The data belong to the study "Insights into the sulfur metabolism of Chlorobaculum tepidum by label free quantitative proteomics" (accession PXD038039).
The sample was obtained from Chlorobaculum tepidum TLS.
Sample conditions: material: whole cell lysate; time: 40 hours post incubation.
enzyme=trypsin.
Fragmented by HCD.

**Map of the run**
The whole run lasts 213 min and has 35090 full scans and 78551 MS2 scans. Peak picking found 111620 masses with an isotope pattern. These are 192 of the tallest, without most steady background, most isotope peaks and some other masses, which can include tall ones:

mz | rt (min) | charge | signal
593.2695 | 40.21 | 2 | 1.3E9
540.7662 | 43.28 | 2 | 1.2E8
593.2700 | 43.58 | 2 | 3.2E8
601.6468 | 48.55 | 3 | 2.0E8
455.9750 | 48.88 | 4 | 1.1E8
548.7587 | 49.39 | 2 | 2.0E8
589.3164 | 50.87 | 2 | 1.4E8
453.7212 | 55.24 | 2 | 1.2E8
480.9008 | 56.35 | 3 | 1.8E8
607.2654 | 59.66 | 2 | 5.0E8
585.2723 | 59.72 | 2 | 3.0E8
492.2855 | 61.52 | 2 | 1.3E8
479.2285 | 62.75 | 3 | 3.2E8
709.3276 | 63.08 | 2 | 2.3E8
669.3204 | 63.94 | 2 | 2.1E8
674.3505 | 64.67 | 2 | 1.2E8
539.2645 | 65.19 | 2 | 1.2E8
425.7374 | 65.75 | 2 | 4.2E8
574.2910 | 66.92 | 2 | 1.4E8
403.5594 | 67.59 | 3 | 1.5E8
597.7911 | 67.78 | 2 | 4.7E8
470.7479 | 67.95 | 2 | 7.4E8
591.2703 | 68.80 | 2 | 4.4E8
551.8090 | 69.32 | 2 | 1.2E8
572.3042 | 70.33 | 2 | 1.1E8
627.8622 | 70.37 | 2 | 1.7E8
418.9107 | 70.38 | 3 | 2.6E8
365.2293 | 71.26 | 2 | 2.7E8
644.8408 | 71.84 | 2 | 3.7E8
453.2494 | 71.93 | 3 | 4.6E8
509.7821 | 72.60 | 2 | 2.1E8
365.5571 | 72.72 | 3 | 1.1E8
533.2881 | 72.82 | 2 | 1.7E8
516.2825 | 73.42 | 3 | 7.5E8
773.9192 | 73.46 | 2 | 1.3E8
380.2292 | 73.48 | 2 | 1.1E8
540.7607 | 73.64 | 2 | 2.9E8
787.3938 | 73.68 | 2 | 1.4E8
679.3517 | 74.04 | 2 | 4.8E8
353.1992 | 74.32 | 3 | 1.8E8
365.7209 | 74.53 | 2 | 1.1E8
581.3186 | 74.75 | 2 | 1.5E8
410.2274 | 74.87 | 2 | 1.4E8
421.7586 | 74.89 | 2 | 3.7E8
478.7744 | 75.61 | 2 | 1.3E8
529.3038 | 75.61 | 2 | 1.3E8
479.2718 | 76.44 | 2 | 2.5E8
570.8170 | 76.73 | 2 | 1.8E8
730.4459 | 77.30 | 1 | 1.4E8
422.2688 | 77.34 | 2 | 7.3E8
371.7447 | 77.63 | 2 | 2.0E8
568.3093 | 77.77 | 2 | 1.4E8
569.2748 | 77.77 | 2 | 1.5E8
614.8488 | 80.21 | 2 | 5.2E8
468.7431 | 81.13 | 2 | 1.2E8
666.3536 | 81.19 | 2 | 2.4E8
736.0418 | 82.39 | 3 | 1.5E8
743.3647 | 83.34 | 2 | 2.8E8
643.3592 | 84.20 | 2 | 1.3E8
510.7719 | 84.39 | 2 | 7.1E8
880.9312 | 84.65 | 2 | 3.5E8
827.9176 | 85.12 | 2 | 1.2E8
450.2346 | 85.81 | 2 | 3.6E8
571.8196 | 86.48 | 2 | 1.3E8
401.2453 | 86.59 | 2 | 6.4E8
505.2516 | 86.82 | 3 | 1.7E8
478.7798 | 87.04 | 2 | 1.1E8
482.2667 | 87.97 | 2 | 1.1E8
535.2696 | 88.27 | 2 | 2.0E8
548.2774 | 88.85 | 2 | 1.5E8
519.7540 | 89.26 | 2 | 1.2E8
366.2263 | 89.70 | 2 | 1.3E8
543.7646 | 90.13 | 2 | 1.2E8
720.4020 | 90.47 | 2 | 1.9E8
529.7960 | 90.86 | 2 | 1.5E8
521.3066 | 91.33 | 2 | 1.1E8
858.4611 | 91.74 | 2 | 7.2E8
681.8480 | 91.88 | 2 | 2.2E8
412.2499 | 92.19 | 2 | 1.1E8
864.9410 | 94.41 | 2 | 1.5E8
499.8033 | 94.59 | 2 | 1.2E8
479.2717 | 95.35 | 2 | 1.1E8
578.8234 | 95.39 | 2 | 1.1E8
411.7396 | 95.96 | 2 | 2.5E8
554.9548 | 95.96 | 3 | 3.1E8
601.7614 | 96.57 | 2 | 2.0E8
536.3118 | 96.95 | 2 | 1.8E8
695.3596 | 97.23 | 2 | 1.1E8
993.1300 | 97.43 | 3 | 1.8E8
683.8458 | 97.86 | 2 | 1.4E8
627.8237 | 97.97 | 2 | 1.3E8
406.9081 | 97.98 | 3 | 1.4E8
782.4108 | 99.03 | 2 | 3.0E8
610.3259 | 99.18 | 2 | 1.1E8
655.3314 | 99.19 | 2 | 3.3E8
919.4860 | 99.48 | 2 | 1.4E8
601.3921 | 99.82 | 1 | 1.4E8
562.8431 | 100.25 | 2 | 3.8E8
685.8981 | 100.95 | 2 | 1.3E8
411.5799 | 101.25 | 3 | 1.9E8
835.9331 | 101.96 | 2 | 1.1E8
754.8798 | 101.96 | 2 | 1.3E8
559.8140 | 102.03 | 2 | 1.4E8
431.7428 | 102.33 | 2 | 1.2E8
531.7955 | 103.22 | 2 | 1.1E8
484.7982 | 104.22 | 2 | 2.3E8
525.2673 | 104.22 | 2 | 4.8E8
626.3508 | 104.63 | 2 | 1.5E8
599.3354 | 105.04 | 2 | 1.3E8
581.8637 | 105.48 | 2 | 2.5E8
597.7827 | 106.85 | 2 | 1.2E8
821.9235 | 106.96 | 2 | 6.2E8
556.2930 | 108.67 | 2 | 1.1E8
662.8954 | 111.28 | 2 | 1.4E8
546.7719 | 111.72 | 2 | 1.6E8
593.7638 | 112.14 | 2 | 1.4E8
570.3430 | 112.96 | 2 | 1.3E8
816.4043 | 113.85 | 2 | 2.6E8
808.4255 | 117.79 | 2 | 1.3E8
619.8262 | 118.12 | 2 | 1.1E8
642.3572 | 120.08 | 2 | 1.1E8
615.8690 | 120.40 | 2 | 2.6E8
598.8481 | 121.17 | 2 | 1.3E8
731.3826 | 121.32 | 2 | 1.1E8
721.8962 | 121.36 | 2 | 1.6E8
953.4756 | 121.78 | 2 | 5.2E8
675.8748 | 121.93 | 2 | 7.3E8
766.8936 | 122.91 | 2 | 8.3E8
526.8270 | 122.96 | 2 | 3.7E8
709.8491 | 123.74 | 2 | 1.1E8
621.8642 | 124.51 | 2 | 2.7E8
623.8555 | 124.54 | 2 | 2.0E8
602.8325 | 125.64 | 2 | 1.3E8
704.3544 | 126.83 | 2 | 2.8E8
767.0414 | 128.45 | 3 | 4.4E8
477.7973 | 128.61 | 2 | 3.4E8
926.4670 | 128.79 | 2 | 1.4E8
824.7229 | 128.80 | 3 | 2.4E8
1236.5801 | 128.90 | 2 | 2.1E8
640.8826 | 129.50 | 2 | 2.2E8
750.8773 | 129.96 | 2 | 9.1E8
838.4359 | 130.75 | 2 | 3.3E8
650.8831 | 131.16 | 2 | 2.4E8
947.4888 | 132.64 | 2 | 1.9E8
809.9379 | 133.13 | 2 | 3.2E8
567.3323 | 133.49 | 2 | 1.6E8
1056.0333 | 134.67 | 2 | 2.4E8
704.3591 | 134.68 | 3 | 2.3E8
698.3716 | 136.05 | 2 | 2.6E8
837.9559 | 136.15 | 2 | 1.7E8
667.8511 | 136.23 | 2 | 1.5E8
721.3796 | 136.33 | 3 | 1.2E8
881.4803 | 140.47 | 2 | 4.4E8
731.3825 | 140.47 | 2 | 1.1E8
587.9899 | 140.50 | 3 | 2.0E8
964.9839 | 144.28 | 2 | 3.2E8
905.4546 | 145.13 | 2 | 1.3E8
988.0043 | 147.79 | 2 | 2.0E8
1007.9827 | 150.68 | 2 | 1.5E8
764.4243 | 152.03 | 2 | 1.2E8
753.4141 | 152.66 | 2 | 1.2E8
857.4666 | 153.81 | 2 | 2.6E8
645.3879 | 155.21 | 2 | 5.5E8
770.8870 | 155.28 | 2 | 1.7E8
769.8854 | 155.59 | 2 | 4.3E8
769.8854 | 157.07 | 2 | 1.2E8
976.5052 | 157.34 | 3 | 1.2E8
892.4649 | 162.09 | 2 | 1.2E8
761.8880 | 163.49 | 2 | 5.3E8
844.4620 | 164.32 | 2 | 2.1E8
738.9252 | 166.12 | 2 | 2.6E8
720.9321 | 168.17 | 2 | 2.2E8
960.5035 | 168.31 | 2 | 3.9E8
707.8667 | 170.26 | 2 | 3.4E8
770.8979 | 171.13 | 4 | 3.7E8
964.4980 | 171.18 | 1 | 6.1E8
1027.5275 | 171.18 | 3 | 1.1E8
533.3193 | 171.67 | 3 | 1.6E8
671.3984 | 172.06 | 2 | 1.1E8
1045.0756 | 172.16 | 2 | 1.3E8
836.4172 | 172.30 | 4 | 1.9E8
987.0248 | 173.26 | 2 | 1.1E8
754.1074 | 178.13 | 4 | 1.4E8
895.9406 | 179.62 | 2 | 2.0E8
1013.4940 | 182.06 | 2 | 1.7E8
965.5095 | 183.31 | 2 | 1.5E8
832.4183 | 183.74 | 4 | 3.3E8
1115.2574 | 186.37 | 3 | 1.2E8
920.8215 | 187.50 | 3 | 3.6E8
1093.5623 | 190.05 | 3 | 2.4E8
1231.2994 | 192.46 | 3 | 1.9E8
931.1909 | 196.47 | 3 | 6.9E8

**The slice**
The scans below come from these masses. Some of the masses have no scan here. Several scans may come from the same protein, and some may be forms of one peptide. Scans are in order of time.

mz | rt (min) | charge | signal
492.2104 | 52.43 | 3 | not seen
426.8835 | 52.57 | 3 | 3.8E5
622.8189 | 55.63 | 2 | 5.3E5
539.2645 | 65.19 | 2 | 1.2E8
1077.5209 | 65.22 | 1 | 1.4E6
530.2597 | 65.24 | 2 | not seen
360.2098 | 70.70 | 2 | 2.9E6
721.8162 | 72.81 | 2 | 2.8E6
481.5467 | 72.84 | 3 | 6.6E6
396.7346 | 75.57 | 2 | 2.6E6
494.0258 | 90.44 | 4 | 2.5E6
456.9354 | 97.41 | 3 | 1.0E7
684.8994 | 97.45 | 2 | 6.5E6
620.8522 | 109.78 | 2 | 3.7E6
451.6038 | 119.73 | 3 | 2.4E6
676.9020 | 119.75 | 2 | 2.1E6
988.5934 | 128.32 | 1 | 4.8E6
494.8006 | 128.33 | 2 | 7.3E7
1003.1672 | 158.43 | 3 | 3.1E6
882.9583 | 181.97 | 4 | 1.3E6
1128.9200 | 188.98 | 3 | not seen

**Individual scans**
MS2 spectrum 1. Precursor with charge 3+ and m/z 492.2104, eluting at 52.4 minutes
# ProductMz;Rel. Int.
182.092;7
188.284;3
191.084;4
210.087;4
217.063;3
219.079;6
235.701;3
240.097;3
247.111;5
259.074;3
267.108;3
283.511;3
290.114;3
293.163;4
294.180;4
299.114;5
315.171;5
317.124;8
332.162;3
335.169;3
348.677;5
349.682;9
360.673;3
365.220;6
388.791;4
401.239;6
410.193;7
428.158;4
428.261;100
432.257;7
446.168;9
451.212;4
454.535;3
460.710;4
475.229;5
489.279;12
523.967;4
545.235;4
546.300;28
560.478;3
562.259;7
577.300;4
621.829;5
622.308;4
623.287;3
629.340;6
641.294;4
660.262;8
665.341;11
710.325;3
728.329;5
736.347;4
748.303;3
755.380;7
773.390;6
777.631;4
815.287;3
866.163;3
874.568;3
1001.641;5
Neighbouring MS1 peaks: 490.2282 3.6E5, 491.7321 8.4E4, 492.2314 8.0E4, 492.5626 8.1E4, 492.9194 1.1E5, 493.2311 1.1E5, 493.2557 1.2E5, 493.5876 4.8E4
Labelled peaks:
m/z 294.180: y_2
m/z 365.220: y_3
m/z 641.294: y_5
m/z 728.329: y_6
m/z 317.124: b_2
m/z 446.168: b_3
m/z 545.235: b_4
m/z 660.262: b_5
m/z 577.300: y_5-CH4SO
m/z 623.287: y_5-H2O
m/z 299.114: b_2-H2O
m/z 428.158: b_3-H2O
Peptide candidates:
1) YH[Oxidation]EVDSSEM[Oxidation]AFK	more likely than not
From: Elongation factor G (fusA-1, Q8KAG9), if the peptide is right

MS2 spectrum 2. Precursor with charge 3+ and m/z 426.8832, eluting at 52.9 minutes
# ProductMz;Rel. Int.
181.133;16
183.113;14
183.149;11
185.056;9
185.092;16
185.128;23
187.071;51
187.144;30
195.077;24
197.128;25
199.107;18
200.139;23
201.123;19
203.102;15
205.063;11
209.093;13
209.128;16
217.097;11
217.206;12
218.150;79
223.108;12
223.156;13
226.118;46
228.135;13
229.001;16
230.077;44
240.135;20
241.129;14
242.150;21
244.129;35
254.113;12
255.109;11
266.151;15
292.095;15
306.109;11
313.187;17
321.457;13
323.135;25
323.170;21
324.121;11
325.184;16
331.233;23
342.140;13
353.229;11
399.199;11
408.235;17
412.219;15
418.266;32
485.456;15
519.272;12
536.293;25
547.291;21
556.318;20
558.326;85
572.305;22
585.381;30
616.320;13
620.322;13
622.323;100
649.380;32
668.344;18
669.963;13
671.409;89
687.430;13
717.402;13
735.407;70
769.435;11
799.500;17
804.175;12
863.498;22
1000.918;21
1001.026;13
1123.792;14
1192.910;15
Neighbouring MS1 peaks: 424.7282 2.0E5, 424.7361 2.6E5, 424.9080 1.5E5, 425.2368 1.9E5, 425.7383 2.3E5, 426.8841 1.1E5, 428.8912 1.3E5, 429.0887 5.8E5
Labelled peaks:
m/z 218.150: y_2
m/z 331.233: y_3
m/z 418.266: y_4
m/z 622.323: y_6
m/z 735.407: y_7
m/z 863.498: y_8
m/z 187.071: b_2
m/z 200.139: y_2-H2O
m/z 201.123: y_2-NH3
m/z 547.291: y_5-H2O
m/z 558.326: y_6-CH4SO
m/z 671.409: y_7-CH4SO
m/z 717.402: y_7-H2O
m/z 799.500: y_8-CH4SO
m/z 292.095: int GM[Oxidation]S
Peptide candidates:
1) ADNDKLGM[Oxidation]SLAK	almost certain
From: Elongation factor G (fusA-1, Q8KAG9)

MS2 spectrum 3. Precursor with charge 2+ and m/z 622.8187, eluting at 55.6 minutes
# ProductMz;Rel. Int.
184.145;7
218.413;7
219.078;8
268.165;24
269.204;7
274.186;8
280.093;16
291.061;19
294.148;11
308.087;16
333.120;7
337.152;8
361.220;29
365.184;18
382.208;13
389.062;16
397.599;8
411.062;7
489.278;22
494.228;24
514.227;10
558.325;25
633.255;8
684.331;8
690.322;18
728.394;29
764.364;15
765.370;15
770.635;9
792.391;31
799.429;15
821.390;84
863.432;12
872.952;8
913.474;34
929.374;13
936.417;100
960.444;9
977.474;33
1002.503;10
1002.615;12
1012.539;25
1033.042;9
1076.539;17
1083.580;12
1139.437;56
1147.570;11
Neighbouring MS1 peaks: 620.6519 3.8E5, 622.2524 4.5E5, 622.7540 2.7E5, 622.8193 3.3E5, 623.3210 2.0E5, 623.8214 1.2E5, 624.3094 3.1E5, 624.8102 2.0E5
Labelled peaks:
m/z 294.148: y_2
m/z 365.184: y_3
m/z 494.228: y_4
m/z 792.391: y_7
m/z 863.432: y_8
m/z 977.474: y_9
m/z 1076.539: y_10
m/z 1147.570: y_11
m/z 268.165: b_3
m/z 382.208: b_4
m/z 728.394: y_7-CH4SO
m/z 799.429: y_8-CH4SO
m/z 913.474: y_9-CH4SO
m/z 960.444: y_9-NH3
m/z 1012.539: y_10-CH4SO
m/z 1083.580: y_11-CH4SO
Peptide candidates:
1) PAVNAGIQEAM[Oxidation]K	almost certain
From: Elongation factor G (fusA-1, Q8KAG9)

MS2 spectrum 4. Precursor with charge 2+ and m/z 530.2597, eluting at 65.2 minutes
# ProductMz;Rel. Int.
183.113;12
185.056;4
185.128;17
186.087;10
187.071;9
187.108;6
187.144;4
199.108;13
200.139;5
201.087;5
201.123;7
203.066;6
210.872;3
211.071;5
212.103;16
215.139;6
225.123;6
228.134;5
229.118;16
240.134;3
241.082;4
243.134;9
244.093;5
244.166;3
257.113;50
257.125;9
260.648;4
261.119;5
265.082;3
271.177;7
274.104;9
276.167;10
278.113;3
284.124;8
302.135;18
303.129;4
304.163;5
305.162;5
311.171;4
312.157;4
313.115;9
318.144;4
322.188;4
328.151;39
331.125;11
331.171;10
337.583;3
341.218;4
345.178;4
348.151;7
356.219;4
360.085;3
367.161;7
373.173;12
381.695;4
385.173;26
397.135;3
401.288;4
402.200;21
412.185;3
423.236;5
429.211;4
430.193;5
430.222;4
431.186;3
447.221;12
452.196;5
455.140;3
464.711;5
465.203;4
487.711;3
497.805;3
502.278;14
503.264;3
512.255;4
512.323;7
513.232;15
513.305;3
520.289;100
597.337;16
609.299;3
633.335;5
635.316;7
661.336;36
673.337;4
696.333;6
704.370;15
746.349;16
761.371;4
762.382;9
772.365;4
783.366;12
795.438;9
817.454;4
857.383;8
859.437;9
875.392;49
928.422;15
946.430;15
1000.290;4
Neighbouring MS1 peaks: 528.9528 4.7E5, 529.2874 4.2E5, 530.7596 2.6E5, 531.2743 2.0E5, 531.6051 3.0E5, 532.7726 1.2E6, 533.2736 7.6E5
Labelled peaks:
m/z 322.188: y_2
m/z 423.236: y_3
m/z 520.289: y_4
m/z 260.648: y_4++
m/z 635.316: y_5
m/z 746.349: y_6
m/z 875.392: y_7
m/z 946.430: y_8
m/z 185.128: b_2
m/z 305.162: y_2-NH3
m/z 502.278: y_4-H2O
m/z 503.264: y_4-NH3
m/z 857.383: y_7-H2O
m/z 928.422: y_8-H2O
m/z 464.711: y_8-H2O++
m/z 465.203: y_8-NH3++
Peptide candidates:
1) LAEE[Dehydrated]DPTFR	more likely than not
2) LAE[Dehydrated]EDPTFR	less likely
From: Elongation factor G (fusA-1, Q8KAG9)

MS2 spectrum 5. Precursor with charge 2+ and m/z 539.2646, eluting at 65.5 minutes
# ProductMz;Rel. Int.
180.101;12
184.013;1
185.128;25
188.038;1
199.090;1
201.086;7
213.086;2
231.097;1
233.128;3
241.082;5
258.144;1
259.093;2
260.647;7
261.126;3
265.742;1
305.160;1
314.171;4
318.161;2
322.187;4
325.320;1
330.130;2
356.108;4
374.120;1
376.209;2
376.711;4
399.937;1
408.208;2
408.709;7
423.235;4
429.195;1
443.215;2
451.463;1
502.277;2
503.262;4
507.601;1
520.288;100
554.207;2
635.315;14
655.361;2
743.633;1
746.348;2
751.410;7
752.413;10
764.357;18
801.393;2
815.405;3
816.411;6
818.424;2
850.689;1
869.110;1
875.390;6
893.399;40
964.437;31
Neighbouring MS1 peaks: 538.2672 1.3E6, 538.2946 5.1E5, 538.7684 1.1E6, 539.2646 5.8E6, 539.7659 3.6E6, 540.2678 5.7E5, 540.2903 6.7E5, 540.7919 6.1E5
Labelled peaks:
m/z 322.187: y_2
m/z 423.235: y_3
m/z 520.288: y_4
m/z 260.647: y_4++
m/z 635.315: y_5
m/z 318.161: y_5++
m/z 764.357: y_6
m/z 893.399: y_7
m/z 964.437: y_8
m/z 185.128: b_2
m/z 314.171: b_3
m/z 443.215: b_4
m/z 305.160: y_2-NH3
m/z 502.277: y_4-H2O
m/z 503.262: y_4-NH3
m/z 746.348: y_6-H2O
m/z 875.390: y_7-H2O
m/z 201.086: int AE
m/z 213.086: int DP
m/z 231.097: int EE-CO
m/z 241.082: int EE-H2O
m/z 259.093: int EE
m/z 330.130: int AEE
m/z 356.108: int EED-H2O
m/z 374.120: int EED
Peptide candidates:
1) LAEEDPTFR	almost certain
From: Elongation factor G (fusA-1, Q8KAG9)

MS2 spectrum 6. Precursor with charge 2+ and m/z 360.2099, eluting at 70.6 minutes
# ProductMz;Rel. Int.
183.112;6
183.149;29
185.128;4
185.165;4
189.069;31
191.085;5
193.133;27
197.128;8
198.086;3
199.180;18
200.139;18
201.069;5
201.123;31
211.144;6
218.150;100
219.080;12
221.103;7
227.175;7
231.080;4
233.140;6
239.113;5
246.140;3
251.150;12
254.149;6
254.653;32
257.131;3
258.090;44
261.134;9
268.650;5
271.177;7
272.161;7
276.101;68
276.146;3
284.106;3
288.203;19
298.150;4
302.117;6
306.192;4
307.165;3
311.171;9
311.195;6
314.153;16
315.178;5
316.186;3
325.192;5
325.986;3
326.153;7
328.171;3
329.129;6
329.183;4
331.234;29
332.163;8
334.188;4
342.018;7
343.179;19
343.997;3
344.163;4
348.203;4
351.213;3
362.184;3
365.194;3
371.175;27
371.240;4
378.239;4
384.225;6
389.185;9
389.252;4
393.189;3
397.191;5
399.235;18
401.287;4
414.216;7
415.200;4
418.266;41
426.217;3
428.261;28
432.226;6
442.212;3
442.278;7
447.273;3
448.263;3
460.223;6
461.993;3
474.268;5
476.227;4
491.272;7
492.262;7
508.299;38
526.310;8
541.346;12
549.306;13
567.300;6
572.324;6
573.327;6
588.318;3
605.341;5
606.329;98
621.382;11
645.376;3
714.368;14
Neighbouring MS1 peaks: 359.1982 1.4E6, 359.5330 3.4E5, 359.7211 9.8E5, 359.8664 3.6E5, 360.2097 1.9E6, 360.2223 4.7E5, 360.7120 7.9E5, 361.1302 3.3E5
Relative to scan 2, this peptide measures about 559.22 Da lighter. The peaks in common include that scan's y_2, y_3 and y_4.
Labelled peaks:
m/z 218.150: y_2
m/z 331.234: y_3
m/z 418.266: y_4
m/z 549.306: y_5
m/z 606.329: y_6
m/z 389.185: b_4
m/z 200.139: y_2-H2O
m/z 201.123: y_2-NH3
m/z 588.318: y_6-H2O
m/z 371.175: b_4-H2O
m/z 254.149: int SLA-H2O
m/z 258.090: int GMS-H2O
m/z 272.161: int SLA
m/z 276.101: int GMS
m/z 314.153: int MSL-H2O
m/z 332.163: int MSL
Peptide candidates:
1) LGMSLAK	almost certain
From: Elongation factor G (fusA-1, Q8KAG9)

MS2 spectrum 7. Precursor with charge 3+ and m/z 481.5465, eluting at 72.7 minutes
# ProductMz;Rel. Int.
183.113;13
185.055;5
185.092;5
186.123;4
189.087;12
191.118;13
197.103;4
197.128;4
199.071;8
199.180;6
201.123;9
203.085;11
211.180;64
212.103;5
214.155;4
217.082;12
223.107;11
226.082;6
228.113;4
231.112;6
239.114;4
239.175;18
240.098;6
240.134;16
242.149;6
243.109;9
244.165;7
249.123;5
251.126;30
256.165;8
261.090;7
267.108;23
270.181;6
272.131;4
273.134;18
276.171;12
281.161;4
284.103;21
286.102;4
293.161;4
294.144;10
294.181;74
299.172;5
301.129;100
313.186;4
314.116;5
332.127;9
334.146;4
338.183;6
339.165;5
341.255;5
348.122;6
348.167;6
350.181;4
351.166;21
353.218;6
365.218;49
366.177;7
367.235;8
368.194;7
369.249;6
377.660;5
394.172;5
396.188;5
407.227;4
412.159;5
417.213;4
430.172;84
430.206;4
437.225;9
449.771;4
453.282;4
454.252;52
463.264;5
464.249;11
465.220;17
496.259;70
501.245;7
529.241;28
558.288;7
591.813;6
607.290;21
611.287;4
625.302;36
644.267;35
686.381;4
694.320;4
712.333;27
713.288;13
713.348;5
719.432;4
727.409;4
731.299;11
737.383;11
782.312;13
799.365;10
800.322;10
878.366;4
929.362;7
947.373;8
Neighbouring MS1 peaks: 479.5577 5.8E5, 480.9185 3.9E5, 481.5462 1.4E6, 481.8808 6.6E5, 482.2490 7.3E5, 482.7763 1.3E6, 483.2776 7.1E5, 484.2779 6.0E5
Labelled peaks:
m/z 294.181: y_2
m/z 365.218: y_3
m/z 183.113: y_3++
m/z 496.259: y_4
m/z 625.302: y_5
m/z 712.333: y_6
m/z 799.365: y_7
m/z 301.129: b_2
m/z 430.172: b_3
m/z 529.241: b_4
m/z 644.267: b_5
m/z 731.299: b_6
m/z 947.373: b_8
m/z 276.171: y_2-H2O
m/z 607.290: y_5-H2O
m/z 694.320: y_6-H2O
m/z 412.159: b_3-H2O
m/z 713.288: b_6-H2O
m/z 800.322: b_7-H2O
m/z 929.362: b_8-H2O
m/z 273.134: a_2
m/z 501.245: a_4
m/z 189.087: int SE-CO
m/z 199.071: int SE-H2O
m/z 203.085: int MA
m/z 217.082: int SE
m/z 239.114: int HE-CO
m/z 261.090: int EM
m/z 267.108: int HE
m/z 314.116: int EMA-H2O
m/z 332.127: int EMA
m/z 348.122: int SEM
m/z 348.167: int HEV-H2O
m/z 366.177: int HEV
Peptide candidates:
1) YHEVDSSEMAFK	almost certain
From: Elongation factor G (fusA-1, Q8KAG9)

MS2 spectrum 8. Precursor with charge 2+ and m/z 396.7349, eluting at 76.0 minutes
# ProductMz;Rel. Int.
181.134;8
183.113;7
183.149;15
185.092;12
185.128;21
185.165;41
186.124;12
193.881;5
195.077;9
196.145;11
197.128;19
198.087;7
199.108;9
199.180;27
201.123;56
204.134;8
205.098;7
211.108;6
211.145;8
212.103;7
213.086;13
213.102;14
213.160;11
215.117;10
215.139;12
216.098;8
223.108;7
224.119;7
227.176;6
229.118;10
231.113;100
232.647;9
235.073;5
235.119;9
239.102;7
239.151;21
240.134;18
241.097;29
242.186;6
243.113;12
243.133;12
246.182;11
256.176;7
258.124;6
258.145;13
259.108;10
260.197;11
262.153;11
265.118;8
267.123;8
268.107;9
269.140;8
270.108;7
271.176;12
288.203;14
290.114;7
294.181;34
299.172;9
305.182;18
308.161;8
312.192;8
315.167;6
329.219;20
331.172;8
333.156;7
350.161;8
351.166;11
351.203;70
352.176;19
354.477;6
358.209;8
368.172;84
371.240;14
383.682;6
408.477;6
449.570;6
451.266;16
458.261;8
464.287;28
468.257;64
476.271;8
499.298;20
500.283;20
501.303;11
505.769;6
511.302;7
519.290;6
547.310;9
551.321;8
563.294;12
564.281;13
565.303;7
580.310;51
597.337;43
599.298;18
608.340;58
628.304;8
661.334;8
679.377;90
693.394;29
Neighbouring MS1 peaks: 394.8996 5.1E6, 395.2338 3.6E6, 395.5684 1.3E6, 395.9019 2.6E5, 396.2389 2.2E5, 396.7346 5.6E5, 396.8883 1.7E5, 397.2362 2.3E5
Labelled peaks:
m/z 294.181: y_2
m/z 351.203: y_3
m/z 464.287: y_4
m/z 232.647: y_4++
m/z 551.321: y_5
m/z 608.340: y_6
m/z 679.377: y_7
m/z 185.128: b_2
Peptide candidates:
1) IAGSIGFK	almost certain
From: Elongation factor G (fusA-1, Q8KAG9)

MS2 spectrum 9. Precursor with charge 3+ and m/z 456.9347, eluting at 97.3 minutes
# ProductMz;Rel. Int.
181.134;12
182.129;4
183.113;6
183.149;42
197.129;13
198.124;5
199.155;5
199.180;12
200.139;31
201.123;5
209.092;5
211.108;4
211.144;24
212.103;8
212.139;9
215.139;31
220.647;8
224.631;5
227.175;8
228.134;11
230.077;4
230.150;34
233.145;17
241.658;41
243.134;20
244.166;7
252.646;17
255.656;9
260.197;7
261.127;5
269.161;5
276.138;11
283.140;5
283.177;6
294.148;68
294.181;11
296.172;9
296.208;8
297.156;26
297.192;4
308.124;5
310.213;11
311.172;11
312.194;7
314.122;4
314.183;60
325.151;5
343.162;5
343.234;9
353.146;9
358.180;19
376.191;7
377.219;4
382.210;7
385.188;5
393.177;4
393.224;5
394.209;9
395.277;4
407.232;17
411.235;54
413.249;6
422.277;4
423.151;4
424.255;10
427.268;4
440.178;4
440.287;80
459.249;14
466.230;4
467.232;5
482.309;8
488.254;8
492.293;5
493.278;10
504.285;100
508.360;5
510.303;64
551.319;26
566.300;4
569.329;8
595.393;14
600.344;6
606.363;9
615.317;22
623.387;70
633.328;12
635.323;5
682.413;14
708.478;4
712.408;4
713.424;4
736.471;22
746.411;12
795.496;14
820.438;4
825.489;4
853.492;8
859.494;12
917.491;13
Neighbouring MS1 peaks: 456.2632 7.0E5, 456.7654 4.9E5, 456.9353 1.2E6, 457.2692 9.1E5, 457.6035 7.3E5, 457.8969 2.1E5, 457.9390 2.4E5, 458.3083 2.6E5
Labelled peaks:
m/z 294.148: y_2
m/z 407.232: y_3
m/z 504.285: y_4
m/z 252.646: y_4++
m/z 633.328: y_5
m/z 746.411: y_6
m/z 859.494: y_7
m/z 200.139: b_2
m/z 314.183: b_3
m/z 411.235: b_4
m/z 510.303: b_5
m/z 255.656: b_5++
m/z 623.387: b_6
m/z 312.194: b_6++
m/z 736.471: b_7
m/z 230.150: y_2-CH4SO
m/z 276.138: y_2-H2O
m/z 343.234: y_3-CH4SO
m/z 440.287: y_4-CH4SO
m/z 220.647: y_4-CH4SO++
m/z 569.329: y_5-CH4SO
m/z 615.317: y_5-H2O
m/z 682.413: y_6-CH4SO
m/z 795.496: y_7-CH4SO
m/z 182.129: b_2-H2O
m/z 183.113: b_2-NH3
m/z 296.172: b_3-H2O
m/z 297.156: b_3-NH3
m/z 393.224: b_4-H2O
m/z 394.209: b_4-NH3
m/z 492.293: b_5-H2O
m/z 493.278: b_5-NH3
m/z 606.363: b_6-NH3
m/z 424.255: b_8-H2O++
m/z 482.309: a_5
m/z 595.393: a_6
m/z 708.478: a_7
m/z 183.149: int PI-CO
m/z 197.129: int PV
m/z 199.180: int LL-CO
m/z 211.144: int PI
m/z 212.103: int NP
m/z 215.139: int LE-CO
m/z 227.175: int LL
m/z 243.134: int LE
m/z 261.127: int IM[Oxidation]
m/z 283.140: int ANP
m/z 310.213: int PVL
m/z 311.172: int NPV
m/z 358.180: int PIM[Oxidation]
m/z 382.210: int ANPV
Peptide candidates:
1) KANPVLLEPIM[Oxidation]K	almost certain
From: Elongation factor G (fusA-1, Q8KAG9)

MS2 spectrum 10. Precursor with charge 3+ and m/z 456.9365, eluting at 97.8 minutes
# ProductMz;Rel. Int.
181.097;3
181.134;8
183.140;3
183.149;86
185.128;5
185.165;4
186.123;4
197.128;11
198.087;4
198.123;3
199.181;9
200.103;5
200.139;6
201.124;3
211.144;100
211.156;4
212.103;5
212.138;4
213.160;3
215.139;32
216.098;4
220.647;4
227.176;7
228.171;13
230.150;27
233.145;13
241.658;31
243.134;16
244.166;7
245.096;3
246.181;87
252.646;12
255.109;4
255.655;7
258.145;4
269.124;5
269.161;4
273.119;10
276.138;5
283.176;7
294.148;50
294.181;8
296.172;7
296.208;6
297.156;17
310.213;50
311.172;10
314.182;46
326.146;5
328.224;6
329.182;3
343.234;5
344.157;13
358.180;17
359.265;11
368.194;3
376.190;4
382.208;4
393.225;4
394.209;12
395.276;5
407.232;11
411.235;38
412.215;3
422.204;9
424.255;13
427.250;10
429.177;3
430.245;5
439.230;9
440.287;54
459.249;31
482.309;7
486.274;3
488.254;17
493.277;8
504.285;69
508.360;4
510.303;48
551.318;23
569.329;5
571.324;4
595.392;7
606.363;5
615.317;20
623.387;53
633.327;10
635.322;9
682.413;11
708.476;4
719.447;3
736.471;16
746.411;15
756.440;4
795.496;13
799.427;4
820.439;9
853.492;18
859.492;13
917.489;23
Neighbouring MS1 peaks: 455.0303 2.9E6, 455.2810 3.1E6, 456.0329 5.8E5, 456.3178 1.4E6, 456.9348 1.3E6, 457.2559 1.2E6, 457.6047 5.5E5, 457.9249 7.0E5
The same precursor as scan 9. Shared peaks include scan 9's b_7, y_2, y_3, y_4, y_4++, y_5, y_6 and y_7.
Labelled peaks:
m/z 294.148: y_2
m/z 407.232: y_3
m/z 504.285: y_4
m/z 252.646: y_4++
m/z 633.327: y_5
m/z 746.411: y_6
m/z 859.492: y_7
m/z 200.139: b_2
m/z 314.182: b_3
m/z 411.235: b_4
m/z 510.303: b_5
m/z 255.655: b_5++
m/z 623.387: b_6
m/z 736.471: b_7
m/z 230.150: y_2-CH4SO
m/z 276.138: y_2-H2O
m/z 343.234: y_3-CH4SO
m/z 440.287: y_4-CH4SO
m/z 486.274: y_4-H2O
m/z 220.647: y_4-CH4SO++
m/z 569.329: y_5-CH4SO
m/z 615.317: y_5-H2O
m/z 682.413: y_6-CH4SO
m/z 795.496: y_7-CH4SO
m/z 296.172: b_3-H2O
m/z 297.156: b_3-NH3
m/z 393.225: b_4-H2O
m/z 394.209: b_4-NH3
m/z 493.277: b_5-NH3
m/z 606.363: b_6-NH3
m/z 719.447: b_7-NH3
m/z 424.255: b_8-H2O++
m/z 482.309: a_5
m/z 595.392: a_6
m/z 708.476: a_7
m/z 310.213: int PVL
m/z 311.172: int NPV
m/z 358.180: int PIM[Oxidation]
m/z 382.208: int ANPV
Peptide candidates:
1) KANPVLLEPIM[Oxidation]K	almost certain
From: Elongation factor G (fusA-1, Q8KAG9)

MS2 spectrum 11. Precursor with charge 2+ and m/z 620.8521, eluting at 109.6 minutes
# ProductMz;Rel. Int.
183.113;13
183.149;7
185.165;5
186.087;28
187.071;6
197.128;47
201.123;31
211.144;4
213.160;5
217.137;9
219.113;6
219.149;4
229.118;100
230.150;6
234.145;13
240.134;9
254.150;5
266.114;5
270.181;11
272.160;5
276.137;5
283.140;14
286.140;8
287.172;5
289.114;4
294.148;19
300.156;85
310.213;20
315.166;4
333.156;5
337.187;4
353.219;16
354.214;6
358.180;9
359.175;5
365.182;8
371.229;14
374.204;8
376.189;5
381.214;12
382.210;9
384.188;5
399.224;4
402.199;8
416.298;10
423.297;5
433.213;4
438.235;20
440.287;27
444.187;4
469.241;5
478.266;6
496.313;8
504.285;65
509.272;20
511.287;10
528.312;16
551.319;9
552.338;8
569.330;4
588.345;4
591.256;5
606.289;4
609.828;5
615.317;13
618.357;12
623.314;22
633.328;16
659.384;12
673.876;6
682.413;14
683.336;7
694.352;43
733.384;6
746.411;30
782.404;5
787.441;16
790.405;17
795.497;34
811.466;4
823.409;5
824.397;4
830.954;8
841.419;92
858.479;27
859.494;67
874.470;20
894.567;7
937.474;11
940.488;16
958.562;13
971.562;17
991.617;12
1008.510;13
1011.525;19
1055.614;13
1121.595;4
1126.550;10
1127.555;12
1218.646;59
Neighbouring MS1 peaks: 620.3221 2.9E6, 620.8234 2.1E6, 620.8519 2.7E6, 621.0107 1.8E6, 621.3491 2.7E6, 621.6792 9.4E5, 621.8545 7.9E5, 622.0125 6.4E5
Relative to scan 9, this peptide measures about 128.09 Da lighter. Recurring here: scan 9's y_2, y_4, y_5, y_6 and y_7. Shifted by that mass: that scan's b_3 to 186.087 (b_2 here), b_4 to 283.140 (b_3 here), b_5 to 382.210 (b_4 here).
Labelled peaks:
m/z 294.148: y_2
m/z 504.285: y_4
m/z 633.328: y_5
m/z 746.411: y_6
m/z 859.494: y_7
m/z 958.562: y_8
m/z 1055.614: y_9
m/z 528.312: y_9++
m/z 186.087: b_2
m/z 283.140: b_3
m/z 382.210: b_4
m/z 230.150: y_2-CH4SO
m/z 276.137: y_2-H2O
m/z 440.287: y_4-CH4SO
m/z 569.330: y_5-CH4SO
m/z 615.317: y_5-H2O
m/z 682.413: y_6-CH4SO
m/z 795.497: y_7-CH4SO
m/z 894.567: y_8-CH4SO
m/z 991.617: y_9-CH4SO
m/z 496.313: y_9-CH4SO++
m/z 266.114: b_3-NH3
m/z 365.182: b_4-NH3
m/z 478.266: b_5-NH3
m/z 354.214: a_4
m/z 310.213: int PVL
m/z 358.180: int PIM[Oxidation]
m/z 423.297: int PVLL
m/z 552.338: int PVLLE
Peptide candidates:
1) ANPVLLEPIM[Oxidation]K	almost certain
From: Elongation factor G (fusA-1, Q8KAG9)
Further peaks fit a co-eluting peptide: LDAVFANAGFSK, 2+, precursor 620.32. Ions: b_2 229.118, y_2 234.145, b_3 300.156, y_3 381.214, b_4 399.224, y_4 438.235, y_5 509.272, y_6 623.314, y_7 694.352, y_8 841.419, y_9 940.488, y_10 1011.525, y_11 1126.550

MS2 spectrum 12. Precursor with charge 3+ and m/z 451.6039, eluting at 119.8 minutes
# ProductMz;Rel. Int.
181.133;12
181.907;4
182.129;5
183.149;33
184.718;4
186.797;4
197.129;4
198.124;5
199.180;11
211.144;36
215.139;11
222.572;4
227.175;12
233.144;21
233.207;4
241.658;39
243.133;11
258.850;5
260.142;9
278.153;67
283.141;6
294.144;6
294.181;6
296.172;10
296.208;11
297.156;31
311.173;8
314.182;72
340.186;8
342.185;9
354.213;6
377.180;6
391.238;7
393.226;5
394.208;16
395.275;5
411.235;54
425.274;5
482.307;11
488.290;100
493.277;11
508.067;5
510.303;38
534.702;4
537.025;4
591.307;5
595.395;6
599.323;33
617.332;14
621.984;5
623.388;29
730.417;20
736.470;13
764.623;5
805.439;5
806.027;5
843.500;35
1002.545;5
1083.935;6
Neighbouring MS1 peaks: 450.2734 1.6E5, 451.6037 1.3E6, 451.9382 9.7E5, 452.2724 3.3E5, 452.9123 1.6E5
Compared with scan 9, this peptide measures about 15.99 Da lighter. The peaks in common include that scan's b_3, b_4, b_5, b_6 and b_7. Moved by the same mass: scan 9's y_2 to 278.153, y_3 to 391.238, y_4 to 488.290, y_5 to 617.332, y_6 to 730.417.
Labelled peaks:
m/z 278.153: y_2
m/z 391.238: y_3
m/z 488.290: y_4
m/z 617.332: y_5
m/z 730.417: y_6
m/z 843.500: y_7
m/z 314.182: b_3
m/z 411.235: b_4
m/z 510.303: b_5
m/z 623.388: b_6
m/z 736.470: b_7
m/z 260.142: y_2-H2O
m/z 599.323: y_5-H2O
m/z 182.129: b_2-H2O
m/z 296.172: b_3-H2O
m/z 297.156: b_3-NH3
m/z 393.226: b_4-H2O
m/z 394.208: b_4-NH3
m/z 493.277: b_5-NH3
m/z 482.307: a_5
m/z 595.395: a_6
m/z 183.149: int PI-CO
m/z 197.129: int PV
m/z 199.180: int LL-CO
m/z 211.144: int PI
m/z 215.139: int LE-CO
m/z 227.175: int LL
m/z 243.133: int LE
m/z 283.141: int ANP
m/z 311.173: int NPV
m/z 340.186: int LEP
m/z 342.185: int PIM
Peptide candidates:
1) KANPVLLEPIMK	almost certain
From: Elongation factor G (fusA-1, Q8KAG9)

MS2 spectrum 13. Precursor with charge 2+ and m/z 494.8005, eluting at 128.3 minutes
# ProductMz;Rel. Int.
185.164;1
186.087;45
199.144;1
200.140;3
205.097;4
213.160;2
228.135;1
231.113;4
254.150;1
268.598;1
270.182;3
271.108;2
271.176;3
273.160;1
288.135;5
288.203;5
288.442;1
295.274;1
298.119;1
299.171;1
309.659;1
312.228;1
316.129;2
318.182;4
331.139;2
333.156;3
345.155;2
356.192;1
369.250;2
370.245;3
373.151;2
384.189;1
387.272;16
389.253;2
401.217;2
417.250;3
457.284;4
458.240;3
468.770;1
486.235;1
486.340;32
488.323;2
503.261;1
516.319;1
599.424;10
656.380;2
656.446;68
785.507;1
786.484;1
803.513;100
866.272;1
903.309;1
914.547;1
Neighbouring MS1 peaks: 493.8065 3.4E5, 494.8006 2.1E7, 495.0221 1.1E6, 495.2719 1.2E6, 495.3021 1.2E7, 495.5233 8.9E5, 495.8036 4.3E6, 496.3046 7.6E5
Labelled peaks:
m/z 288.203: y_2
m/z 387.272: y_3
m/z 486.340: y_4
m/z 599.424: y_5
m/z 656.446: y_6
m/z 803.513: y_7
m/z 186.087: b_2
m/z 333.156: b_3
m/z 503.261: b_5
m/z 271.176: y_2-NH3
m/z 370.245: y_3-NH3
m/z 786.484: y_7-NH3
m/z 914.547: y_8-NH3
m/z 316.129: b_3-NH3
m/z 373.151: b_4-NH3
m/z 486.235: b_5-NH3
m/z 185.164: int LV-CO
m/z 199.144: int VV
m/z 205.097: int FG
m/z 213.160: int LV
m/z 270.182: int GLV
m/z 312.228: int LVV
m/z 318.182: int FGL
m/z 369.250: int GLVV
m/z 417.250: int FGLV
Peptide candidates:
1) GQFGLVVLR	almost certain
From: Elongation factor G (fusA-1, Q8KAG9)

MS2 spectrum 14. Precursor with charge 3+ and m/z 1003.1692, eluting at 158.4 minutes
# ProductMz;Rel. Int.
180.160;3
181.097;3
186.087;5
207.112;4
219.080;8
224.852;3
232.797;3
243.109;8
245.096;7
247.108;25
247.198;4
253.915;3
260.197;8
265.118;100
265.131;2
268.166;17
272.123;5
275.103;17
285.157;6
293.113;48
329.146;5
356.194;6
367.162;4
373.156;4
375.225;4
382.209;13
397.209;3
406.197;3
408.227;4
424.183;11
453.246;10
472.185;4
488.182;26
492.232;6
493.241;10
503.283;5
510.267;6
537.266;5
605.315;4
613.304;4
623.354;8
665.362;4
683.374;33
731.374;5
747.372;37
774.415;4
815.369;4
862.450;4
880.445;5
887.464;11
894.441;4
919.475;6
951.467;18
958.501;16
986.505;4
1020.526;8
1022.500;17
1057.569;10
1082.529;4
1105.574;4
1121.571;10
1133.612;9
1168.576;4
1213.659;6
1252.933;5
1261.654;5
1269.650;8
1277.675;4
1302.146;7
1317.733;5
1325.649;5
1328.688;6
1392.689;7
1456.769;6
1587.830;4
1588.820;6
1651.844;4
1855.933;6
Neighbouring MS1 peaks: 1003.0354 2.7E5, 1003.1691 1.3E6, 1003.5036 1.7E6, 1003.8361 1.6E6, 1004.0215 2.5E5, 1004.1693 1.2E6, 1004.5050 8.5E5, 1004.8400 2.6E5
Labelled peaks:
m/z 260.197: y_2
m/z 375.225: y_3
m/z 503.283: y_4
m/z 747.372: y_6
m/z 894.441: y_7
m/z 951.467: y_8
m/z 1022.500: y_9
m/z 1121.571: y_10
m/z 1277.675: y_12
m/z 1392.689: y_13
m/z 1651.844: y_15
m/z 293.113: b_2
m/z 406.197: b_3
m/z 683.374: y_6-CH4SO
m/z 887.464: y_8-CH4SO
m/z 958.501: y_9-CH4SO
m/z 1057.569: y_10-CH4SO
m/z 1213.659: y_12-CH4SO
m/z 1328.688: y_13-CH4SO
m/z 1587.830: y_15-CH4SO
m/z 275.103: b_2-H2O
m/z 1020.526: b_20-NH3++
m/z 265.118: a_2
m/z 186.087: int NA
m/z 243.109: int NAG
m/z 245.096: int PM[Oxidation]
m/z 268.166: int PAV
m/z 272.123: int DGV
m/z 285.157: int AVN
m/z 329.146: int QEA
m/z 356.194: int AVNA
m/z 373.156: int PM[Oxidation]Q
m/z 382.209: int PAVN
m/z 453.246: int PAVNA
m/z 488.182: int PM[Oxidation]QD
m/z 510.267: int PAVNAG
m/z 1588.820: y_15-CH4SO isotope
Peptide candidates:
1) EYIPAVNAGIQEAMKDGVVAGFPM[Oxidation]QDIK	highly likely
From: Elongation factor G (fusA-1, Q8KAG9)

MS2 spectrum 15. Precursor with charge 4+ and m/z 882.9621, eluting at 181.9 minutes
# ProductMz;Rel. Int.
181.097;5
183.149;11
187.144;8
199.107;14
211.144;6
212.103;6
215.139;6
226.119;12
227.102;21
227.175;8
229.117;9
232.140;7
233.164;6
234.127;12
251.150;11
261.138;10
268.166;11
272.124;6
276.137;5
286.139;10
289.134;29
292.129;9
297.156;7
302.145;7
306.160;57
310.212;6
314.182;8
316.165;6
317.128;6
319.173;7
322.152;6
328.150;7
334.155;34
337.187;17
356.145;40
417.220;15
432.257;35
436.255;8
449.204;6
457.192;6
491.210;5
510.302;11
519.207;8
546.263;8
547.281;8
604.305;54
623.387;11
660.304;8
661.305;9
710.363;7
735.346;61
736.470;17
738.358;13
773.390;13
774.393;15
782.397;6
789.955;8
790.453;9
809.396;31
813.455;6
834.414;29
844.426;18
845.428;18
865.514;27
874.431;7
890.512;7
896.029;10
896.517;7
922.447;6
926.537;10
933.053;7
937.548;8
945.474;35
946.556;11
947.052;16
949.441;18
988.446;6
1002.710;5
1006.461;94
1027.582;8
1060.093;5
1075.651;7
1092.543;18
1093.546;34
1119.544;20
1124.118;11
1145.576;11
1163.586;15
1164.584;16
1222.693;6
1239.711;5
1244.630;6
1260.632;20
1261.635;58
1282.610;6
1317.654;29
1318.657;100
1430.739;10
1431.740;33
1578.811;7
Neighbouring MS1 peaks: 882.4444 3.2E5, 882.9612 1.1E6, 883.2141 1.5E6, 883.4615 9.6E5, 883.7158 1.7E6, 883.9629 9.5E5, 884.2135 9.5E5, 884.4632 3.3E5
Against scan 10, the neutral mass is about 2160.03 Da heavier. Recurring here: that scan's b_3, b_5, b_6 and b_7.
Labelled peaks:
m/z 232.140: y_2
m/z 319.173: y_3
m/z 432.257: y_4
m/z 547.281: y_5
m/z 604.305: y_6
m/z 735.346: y_7
m/z 834.414: y_8
m/z 949.441: y_9
m/z 1006.461: y_10
m/z 1119.544: y_11
m/z 1282.610: y_12
m/z 314.182: b_3
m/z 510.302: b_5
m/z 623.387: b_6
m/z 736.470: b_7
m/z 865.514: b_8
m/z 1075.651: b_10
m/z 1222.693: b_11
m/z 789.955: b_14++
m/z 896.029: b_16++
m/z 946.556: b_17++
m/z 1124.118: b_20++
m/z 302.145: y_3-NH3
m/z 988.446: y_10-H2O
m/z 1145.576: y_21-NH3++
m/z 297.156: b_3-NH3
m/z 937.548: b_17-H2O++
m/z 272.124: int GDV
m/z 286.139: int LGD
m/z 310.212: int PVL
m/z 328.150: int TPE
m/z 356.145: int PEE
m/z 449.204: int YLGD
m/z 457.192: int TPEE
m/z 519.207: int PEEY
m/z 790.453: b_14++ isotope
m/z 947.052: b_17++ isotope
Peptide candidates:
1) KANPVLLEPIM[Oxidation]KVEVITPEEYLGDVMGDLSGR	almost certain
From: Elongation factor G (fusA-1, Q8KAG9)

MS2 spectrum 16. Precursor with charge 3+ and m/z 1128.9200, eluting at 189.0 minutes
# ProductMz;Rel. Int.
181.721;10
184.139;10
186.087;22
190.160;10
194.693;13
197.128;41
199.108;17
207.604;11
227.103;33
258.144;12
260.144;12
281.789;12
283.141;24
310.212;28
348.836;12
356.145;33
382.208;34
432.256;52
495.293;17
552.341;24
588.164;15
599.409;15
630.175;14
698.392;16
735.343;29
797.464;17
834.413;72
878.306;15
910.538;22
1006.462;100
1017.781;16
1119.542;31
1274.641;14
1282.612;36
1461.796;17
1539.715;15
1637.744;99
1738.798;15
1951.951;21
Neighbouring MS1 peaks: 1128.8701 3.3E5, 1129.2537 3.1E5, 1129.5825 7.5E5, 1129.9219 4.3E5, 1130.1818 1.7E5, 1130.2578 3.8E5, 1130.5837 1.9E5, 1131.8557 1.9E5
Relative to scan 15, the neutral mass is about 144.08 Da lighter. Recurring here: that scan's y_4, y_7, y_8, y_10, y_11 and y_12.
Labelled peaks:
m/z 432.256: y_4
m/z 735.343: y_7
m/z 834.413: y_8
m/z 1006.462: y_10
m/z 1119.542: y_11
m/z 1282.612: y_12
m/z 1637.744: y_15
m/z 1738.798: y_16
m/z 186.087: b_2
m/z 283.141: b_3
m/z 382.208: b_4
m/z 495.293: b_5
m/z 197.128: int PV
m/z 199.108: int TP
m/z 227.103: int EP
m/z 258.144: int LSG
m/z 260.144: int MK
m/z 310.212: int PVL
m/z 356.145: int PEE
m/z 552.341: int PVLLE
m/z 698.392: int PIMKVE
Peptide candidates:
1) ANPVLLEPIMKVEVITPEEYLGDVMGDLSGR	highly likely
From: Elongation factor G (fusA-1, Q8KAG9)

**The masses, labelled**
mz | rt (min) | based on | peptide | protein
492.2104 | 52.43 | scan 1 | YH[Oxidation]EVDSSEM[Oxidation]AFK (uncertain) | fusA-1, if the peptide is right
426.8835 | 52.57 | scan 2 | ADNDKLGM[Oxidation]SLAK | fusA-1
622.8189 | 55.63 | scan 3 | PAVNAGIQEAM[Oxidation]K | fusA-1
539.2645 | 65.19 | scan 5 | LAEEDPTFR | fusA-1
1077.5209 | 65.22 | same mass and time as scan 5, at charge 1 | LAEEDPTFR | fusA-1
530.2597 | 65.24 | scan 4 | LAEE[Dehydrated]DPTFR (site uncertain) | fusA-1
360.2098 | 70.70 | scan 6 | LGMSLAK | fusA-1
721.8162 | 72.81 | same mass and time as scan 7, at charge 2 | YHEVDSSEMAFK | fusA-1
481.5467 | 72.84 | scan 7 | YHEVDSSEMAFK | fusA-1
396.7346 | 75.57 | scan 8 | IAGSIGFK | fusA-1
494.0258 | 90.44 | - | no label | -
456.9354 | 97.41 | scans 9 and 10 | KANPVLLEPIM[Oxidation]K | fusA-1
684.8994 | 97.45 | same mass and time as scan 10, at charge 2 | KANPVLLEPIM[Oxidation]K | fusA-1
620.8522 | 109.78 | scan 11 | ANPVLLEPIM[Oxidation]K | fusA-1
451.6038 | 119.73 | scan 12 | KANPVLLEPIMK | fusA-1
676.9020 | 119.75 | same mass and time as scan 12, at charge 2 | KANPVLLEPIMK | fusA-1
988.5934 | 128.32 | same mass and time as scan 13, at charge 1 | GQFGLVVLR | fusA-1
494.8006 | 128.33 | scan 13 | GQFGLVVLR | fusA-1
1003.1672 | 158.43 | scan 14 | EYIPAVNAGIQEAMKDGVVAGFPM[Oxidation]QDIK | fusA-1
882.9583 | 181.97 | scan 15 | KANPVLLEPIM[Oxidation]KVEVITPEEYLGDVMGDLSGR | fusA-1
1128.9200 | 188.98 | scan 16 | ANPVLLEPIMKVEVITPEEYLGDVMGDLSGR | fusA-1

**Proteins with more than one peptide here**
- Scans 2, 3, 4, 5, 6, 7, 8, 9, 10, 11, 12, 13, 14, 15 and 16: 12 peptides of Elongation factor G (fusA-1, Q8KAG9). These scans cover residues 426-446, 512-520, 544-571, 579-598 and 603-634 of its 704 residues. Scan 1 may belong here too.